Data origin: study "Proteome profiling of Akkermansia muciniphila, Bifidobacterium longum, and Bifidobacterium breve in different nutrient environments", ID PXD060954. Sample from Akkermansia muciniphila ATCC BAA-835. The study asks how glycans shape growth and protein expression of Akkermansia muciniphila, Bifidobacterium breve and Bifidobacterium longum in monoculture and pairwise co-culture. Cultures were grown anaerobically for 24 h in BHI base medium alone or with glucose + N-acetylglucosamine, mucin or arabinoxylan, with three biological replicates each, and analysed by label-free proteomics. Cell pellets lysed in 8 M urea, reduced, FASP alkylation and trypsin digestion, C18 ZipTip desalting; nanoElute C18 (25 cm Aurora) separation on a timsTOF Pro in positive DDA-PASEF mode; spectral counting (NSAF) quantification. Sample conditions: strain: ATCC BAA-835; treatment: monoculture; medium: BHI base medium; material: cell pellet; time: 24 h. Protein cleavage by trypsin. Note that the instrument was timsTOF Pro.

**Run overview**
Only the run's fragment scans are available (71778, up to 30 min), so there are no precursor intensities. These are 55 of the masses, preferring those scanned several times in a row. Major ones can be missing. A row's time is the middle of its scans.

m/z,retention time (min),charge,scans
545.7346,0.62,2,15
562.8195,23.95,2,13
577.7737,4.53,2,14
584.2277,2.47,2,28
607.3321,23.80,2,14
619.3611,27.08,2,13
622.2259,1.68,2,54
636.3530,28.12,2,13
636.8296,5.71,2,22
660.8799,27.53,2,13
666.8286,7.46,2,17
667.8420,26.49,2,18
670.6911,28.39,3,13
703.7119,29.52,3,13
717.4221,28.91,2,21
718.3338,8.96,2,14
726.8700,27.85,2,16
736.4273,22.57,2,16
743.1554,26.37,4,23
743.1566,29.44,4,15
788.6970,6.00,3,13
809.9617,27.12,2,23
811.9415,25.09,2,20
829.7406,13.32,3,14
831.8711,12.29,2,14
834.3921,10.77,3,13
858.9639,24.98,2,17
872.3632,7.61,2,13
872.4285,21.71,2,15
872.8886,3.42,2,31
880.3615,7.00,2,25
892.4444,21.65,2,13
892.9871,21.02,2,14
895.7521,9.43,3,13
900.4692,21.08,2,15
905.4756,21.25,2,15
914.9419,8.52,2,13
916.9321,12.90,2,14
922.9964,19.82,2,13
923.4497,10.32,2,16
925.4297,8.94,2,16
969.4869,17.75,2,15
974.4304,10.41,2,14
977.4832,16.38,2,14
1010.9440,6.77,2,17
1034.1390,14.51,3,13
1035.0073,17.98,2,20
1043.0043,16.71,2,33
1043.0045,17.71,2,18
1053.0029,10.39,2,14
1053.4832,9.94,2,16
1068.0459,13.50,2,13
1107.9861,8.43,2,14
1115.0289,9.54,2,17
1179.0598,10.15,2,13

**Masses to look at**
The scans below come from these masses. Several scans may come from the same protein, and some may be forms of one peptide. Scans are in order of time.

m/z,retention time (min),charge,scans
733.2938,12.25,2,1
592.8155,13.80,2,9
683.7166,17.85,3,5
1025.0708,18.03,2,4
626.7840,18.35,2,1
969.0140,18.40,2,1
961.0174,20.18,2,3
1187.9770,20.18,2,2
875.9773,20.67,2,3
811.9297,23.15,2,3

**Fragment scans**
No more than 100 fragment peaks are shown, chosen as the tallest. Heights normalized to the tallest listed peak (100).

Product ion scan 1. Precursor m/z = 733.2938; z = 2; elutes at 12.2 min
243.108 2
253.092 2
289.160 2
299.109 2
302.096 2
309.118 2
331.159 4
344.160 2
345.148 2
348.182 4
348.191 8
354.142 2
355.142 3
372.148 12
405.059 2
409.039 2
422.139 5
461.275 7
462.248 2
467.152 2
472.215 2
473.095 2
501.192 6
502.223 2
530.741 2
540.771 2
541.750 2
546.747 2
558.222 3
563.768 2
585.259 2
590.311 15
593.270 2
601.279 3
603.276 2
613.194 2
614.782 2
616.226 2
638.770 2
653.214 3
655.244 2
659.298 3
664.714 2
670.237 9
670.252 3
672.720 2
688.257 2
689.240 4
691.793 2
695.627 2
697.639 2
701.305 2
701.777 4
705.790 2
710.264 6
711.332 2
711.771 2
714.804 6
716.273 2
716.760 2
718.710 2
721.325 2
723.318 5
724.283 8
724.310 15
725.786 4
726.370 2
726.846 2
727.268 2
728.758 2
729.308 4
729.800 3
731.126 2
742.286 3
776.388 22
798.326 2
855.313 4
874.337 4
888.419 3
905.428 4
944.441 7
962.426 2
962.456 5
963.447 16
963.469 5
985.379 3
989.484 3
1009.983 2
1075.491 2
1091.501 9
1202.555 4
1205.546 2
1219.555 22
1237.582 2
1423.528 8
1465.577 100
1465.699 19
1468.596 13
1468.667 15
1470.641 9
Top candidate: not identified
Part of the spectrum fits: ENQEGEWEINSK (2+), giving b3 372.148, y4 461.275, b4 501.192, y5 590.311, y8 962.456, y9 1091.501, y10 1219.555

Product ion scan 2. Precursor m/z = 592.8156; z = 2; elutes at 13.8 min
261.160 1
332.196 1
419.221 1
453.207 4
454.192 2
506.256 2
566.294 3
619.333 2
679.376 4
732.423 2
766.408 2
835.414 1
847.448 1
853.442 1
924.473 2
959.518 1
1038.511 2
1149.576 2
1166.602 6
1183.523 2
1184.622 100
Top candidate: unknown

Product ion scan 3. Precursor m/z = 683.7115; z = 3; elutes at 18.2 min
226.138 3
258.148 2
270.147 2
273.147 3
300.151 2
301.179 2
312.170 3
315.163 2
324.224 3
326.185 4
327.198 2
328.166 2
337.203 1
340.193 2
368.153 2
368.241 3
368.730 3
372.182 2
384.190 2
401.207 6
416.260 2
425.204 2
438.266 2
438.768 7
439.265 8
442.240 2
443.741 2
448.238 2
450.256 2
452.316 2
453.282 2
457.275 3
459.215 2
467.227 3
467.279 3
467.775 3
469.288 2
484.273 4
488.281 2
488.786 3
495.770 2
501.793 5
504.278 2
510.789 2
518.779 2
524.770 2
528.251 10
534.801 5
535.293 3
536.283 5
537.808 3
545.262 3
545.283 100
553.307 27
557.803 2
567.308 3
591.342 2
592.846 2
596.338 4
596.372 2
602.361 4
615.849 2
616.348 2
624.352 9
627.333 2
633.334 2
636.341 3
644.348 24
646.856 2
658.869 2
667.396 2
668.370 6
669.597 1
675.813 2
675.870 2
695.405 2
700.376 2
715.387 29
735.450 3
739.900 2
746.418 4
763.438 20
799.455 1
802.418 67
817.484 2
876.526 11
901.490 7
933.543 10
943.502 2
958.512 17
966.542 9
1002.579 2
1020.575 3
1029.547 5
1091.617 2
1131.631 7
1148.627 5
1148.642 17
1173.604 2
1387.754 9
Top candidate: KNPVNPLIGSAGVSAVPMAAR [0.99]
Explained peaks:
273.147: y5²⁺
315.163: internal-SAGV
324.224: internal-PLI
328.166: internal-VPM
340.193: b3
438.266: internal-NPLI
438.768: b8²⁺
439.265: b4
442.240: y9-H2O²⁺
448.238: y4
467.279: b9²⁺
501.793: b10-H2O²⁺
510.789: b10²⁺
528.251: y5-NH3
535.293: b5-H2O
536.283: b5-NH3
537.808: b11-NH3²⁺
545.283: y5
553.307: b5
615.849: b13-NH3²⁺
616.348: b13-NH3²⁺ 13C
624.352: b13²⁺
627.333: y6-NH3
633.334: b6-NH3
644.348: y6
658.869: b14-H2O²⁺
715.387: y7
735.450: a7
739.900: y16-H2O²⁺
746.418: b7-NH3
763.438: b7
802.418: y8
876.526: b8
901.490: y9
933.543: b9
958.512: y10
1002.579: b10-H2O
1020.575: b10
1029.547: y11
1091.617: b11
1131.631: b12-NH3
1148.642: b12
1173.604: y13
1387.754: b15-H2O

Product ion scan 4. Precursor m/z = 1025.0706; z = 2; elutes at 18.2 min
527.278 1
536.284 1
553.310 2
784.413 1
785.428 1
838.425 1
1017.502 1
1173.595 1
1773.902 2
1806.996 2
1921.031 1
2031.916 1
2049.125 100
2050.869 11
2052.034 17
Top candidate: KNPVNPLIGSAGVSAVPMAAR [0.60]
Explained peaks:
536.284: b5-NH3
553.310: b5
784.413: y8-H2O
1173.595: y13
1806.996: y19
1921.031: y20
2049.125: prec

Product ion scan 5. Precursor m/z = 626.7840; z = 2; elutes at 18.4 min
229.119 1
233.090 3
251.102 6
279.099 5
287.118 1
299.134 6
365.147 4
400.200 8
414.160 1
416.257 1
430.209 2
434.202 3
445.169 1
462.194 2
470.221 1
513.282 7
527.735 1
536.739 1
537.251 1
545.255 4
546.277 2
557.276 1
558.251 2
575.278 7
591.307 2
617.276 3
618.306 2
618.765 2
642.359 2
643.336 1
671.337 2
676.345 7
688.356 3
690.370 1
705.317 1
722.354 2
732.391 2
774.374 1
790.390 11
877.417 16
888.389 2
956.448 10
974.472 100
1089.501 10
Top candidate: YDPSNYLLMH [0.99]
Explained peaks:
251.102: a2
279.099: b2
287.118: y2
299.134: internal-PSN
365.147: internal-SNY
400.200: y3
414.160: internal-DPSN
430.209: y7-H2O²⁺
445.169: b4-H2O
462.194: internal-PSNY
513.282: y4
536.739: y9-NH3²⁺
545.255: y9²⁺
575.278: internal-PSNYL
676.345: y5
790.390: y6
877.417: y7
974.472: y8
1089.501: y9

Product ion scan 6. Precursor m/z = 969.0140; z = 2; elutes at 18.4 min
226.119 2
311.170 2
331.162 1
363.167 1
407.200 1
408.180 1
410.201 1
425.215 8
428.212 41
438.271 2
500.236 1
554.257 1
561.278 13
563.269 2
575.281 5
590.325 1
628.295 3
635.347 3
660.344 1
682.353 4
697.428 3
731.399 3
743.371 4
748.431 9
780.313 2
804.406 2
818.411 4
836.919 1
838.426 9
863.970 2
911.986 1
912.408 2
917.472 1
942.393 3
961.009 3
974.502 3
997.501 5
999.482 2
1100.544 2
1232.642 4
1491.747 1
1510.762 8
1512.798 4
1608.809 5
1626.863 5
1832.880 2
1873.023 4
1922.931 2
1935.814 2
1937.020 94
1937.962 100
Top candidate: NPVNPLIGSAGVSAVPM(ox)AAR [0.99]
Explained peaks:
311.170: b3
407.200: b4-H2O
408.180: b4-NH3
425.215: b4
561.278: y5
635.347: b6
660.344: y6
731.399: y7
748.431: b7
818.411: y8
911.986: y19²⁺
917.472: y9
974.502: y10
1512.798: y16
1626.863: y17
1937.020: prec

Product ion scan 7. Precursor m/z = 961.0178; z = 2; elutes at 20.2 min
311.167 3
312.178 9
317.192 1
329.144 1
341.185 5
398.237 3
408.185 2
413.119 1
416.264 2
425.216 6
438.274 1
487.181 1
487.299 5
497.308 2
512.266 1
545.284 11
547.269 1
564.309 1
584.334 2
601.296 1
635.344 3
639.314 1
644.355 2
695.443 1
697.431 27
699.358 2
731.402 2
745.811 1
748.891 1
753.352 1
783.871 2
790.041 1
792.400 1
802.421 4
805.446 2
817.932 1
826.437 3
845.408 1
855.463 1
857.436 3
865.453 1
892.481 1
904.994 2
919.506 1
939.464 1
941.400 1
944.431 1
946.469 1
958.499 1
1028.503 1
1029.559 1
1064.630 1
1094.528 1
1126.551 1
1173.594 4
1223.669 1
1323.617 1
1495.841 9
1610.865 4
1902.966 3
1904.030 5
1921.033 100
Relative to scan 6, the neutral mass is about 15.99 Da lighter. Shared peaks include that scan's b3, b4 and b6. Moved by the same mass: scan 6's y5 to 545.284, y6 to 644.355, y8 to 802.421, y10 to 958.499, y17 to 1610.865.
Top candidate: NPVNPLIGSAGVSAVPMAAR [0.99]
Explained peaks:
311.167: b3
317.192: y3
408.185: b4-NH3
425.216: b4
545.284: y5
635.344: b6
644.355: y6
731.402: b7-NH3
802.421: y8
805.446: b8
855.463: y18²⁺
892.481: b9
958.499: y10
1029.559: y11
1173.594: y13
1610.865: y17
Probably co-isolated: VGIQVSDASGNPVPLAQLR (2+), giving b4 398.237, y4 487.299, b5 497.308, b6 584.334, y6 697.431, b7 699.358, b9 857.436

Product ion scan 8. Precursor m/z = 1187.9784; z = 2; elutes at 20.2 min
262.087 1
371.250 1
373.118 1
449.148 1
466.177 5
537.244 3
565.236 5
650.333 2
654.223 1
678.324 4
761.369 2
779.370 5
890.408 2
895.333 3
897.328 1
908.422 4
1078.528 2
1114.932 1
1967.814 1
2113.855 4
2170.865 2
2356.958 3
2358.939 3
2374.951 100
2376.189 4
Top candidate: no confident match

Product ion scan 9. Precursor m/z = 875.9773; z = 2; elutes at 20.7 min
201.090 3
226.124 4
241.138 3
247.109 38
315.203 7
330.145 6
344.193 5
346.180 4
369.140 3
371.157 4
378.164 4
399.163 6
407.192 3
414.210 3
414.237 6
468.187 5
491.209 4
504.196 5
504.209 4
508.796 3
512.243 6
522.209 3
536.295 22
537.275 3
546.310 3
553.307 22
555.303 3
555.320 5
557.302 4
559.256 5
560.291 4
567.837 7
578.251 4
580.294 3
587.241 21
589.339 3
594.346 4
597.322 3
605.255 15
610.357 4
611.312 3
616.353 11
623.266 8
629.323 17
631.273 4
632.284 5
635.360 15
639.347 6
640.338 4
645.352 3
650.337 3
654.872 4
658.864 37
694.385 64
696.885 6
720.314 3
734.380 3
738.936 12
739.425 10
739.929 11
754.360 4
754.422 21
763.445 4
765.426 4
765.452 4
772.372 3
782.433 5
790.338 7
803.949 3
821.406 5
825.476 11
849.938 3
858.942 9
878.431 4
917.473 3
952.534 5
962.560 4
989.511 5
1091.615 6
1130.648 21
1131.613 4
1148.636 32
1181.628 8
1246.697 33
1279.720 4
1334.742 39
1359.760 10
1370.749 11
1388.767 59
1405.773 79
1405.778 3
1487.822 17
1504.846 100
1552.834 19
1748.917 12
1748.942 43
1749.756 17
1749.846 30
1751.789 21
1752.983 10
Compared with scan 3, the neutral mass is about 298.17 Da lighter. Shared peaks include scan 3's b5, b7, b11 and b12. Shifted by that mass: scan 3's y5 to 247.109 (y2 here), y6 to 346.180 (y3 here).
Top candidate: KNPVNPLIGSAGVSAVPM [0.75]
Explained peaks:
247.109: y2
346.180: y3
546.310: b11²⁺
553.307: b5
658.864: b14-H2O²⁺
694.385: b15-H2O²⁺
763.445: b7
1091.615: b11
1131.613: b12-NH3
1148.636: b12
1334.742: b14
1405.778: b15
1487.822: b16-NH3
1504.846: b16

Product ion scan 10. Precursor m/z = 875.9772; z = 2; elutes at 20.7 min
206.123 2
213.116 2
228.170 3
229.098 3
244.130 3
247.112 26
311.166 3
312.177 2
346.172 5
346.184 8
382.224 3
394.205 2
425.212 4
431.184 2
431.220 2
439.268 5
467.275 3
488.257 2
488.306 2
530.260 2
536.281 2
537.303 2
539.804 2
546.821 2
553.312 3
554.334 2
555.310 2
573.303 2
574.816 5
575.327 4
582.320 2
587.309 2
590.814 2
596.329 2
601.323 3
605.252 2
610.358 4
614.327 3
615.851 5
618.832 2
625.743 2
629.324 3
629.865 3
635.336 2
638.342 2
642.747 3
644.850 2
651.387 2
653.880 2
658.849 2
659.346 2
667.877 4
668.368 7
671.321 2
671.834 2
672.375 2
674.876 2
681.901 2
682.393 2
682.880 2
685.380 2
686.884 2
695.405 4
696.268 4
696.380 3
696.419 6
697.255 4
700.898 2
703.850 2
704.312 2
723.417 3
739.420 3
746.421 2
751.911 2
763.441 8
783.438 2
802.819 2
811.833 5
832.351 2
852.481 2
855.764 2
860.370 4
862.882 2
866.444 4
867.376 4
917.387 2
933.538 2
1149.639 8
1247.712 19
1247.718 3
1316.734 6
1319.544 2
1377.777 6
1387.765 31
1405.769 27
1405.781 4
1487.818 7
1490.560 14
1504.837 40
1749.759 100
Against scan 3, the neutral mass is about 298.17 Da lighter. Shared peaks include scan 3's b4, b5, b7, b9 and b9²⁺. Shifted by that mass: that scan's y5 to 247.112 (y2 here), y6 to 346.184 (y3 here).
Top candidate: KNPVNPLIGSAGVSAVPM [0.99]
Explained peaks:
244.130: internal-GVS
247.112: y2
346.184: y3
425.212: internal-NPVN
439.268: b4
467.275: b9²⁺
536.281: b5-NH3
537.303: b11-H2O²⁺
553.312: b5
574.816: b12²⁺
615.851: b13-NH3²⁺
667.877: b14²⁺
746.421: b7-NH3
763.441: b7
933.538: b9
1247.712: b13
1316.734: b14-H2O
1377.777: a15
1387.765: b15-H2O
1405.781: b15
1487.818: b16-NH3
1504.837: b16

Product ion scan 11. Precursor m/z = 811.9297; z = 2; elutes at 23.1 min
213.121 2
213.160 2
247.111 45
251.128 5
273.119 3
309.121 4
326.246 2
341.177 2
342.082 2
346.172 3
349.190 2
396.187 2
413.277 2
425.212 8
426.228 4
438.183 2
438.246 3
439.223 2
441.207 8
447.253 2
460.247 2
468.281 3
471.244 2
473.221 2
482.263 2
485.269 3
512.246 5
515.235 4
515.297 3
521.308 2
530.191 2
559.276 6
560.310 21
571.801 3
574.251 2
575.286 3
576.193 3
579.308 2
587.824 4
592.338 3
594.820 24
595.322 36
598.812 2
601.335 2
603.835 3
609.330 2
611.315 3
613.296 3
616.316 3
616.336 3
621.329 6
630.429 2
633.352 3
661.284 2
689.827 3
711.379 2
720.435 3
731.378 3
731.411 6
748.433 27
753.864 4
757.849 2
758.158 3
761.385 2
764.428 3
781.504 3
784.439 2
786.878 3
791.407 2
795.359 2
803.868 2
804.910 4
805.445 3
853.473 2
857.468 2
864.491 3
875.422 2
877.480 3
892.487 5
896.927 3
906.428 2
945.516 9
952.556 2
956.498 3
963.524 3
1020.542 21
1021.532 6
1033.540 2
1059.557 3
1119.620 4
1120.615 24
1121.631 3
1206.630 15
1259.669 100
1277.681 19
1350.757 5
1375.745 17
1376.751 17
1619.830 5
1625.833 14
Relative to scan 10, the neutral mass is about 128.10 Da lighter. Shared peaks include scan 10's y2. Shifted by that mass: that scan's b5 to 425.212 (b4 here), b9 to 805.445 (b8 here), b13 to 1119.620 (b12 here), b15 to 1277.681 (b14 here), b16 to 1376.751 (b15 here).
Top candidate: NPVNPLIGSAGVSAVPM [0.98]
Explained peaks:
247.111: y2
273.119: internal-GSAG
425.212: b4
468.281: internal-PLIGS
521.308: internal-PVNPL
720.435: a7
731.378: y8
731.411: b7-NH3
748.433: b7
805.445: b8
864.491: a9
875.422: y10
892.487: b9
945.516: b10-H2O
963.524: b10
1020.542: b11
1119.620: b12
1206.630: b13
1259.669: b14-H2O
1277.681: b14
1376.751: b15

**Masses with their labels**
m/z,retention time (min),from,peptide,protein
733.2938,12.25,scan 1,unknown,-
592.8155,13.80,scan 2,unknown,-
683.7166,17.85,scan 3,KNPVNPLIGSAGVSAVPMAAR,"Sodium ion-translocating decarboxylase, beta subunit (B2UM99)"
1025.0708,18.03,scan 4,KNPVNPLIGSAGVSAVPMAAR (uncertain),"Sodium ion-translocating decarboxylase, beta subunit (B2UM99), if the peptide is right"
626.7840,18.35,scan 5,YDPSNYLLMH,"Sodium ion-translocating decarboxylase, beta subunit (B2UM99)"
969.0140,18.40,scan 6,NPVNPLIGSAGVSAVPM(ox)AAR,"Sodium ion-translocating decarboxylase, beta subunit (B2UM99)"
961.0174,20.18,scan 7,NPVNPLIGSAGVSAVPMAAR,"Sodium ion-translocating decarboxylase, beta subunit (B2UM99)"
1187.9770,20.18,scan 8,unknown,-
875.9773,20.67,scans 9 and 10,KNPVNPLIGSAGVSAVPM,"Sodium ion-translocating decarboxylase, beta subunit (B2UM99)"
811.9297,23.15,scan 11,NPVNPLIGSAGVSAVPM,"Sodium ion-translocating decarboxylase, beta subunit (B2UM99)"

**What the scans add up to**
- Scans 3, 5, 6, 7, 10 and 11: 5 peptides of Sodium ion-translocating decarboxylase, beta subunit (Amuc_0204, B2UM99). These scans cover residues 491-511 and 520-529 of its 554 residues. Scans 4 and 9 may belong here too.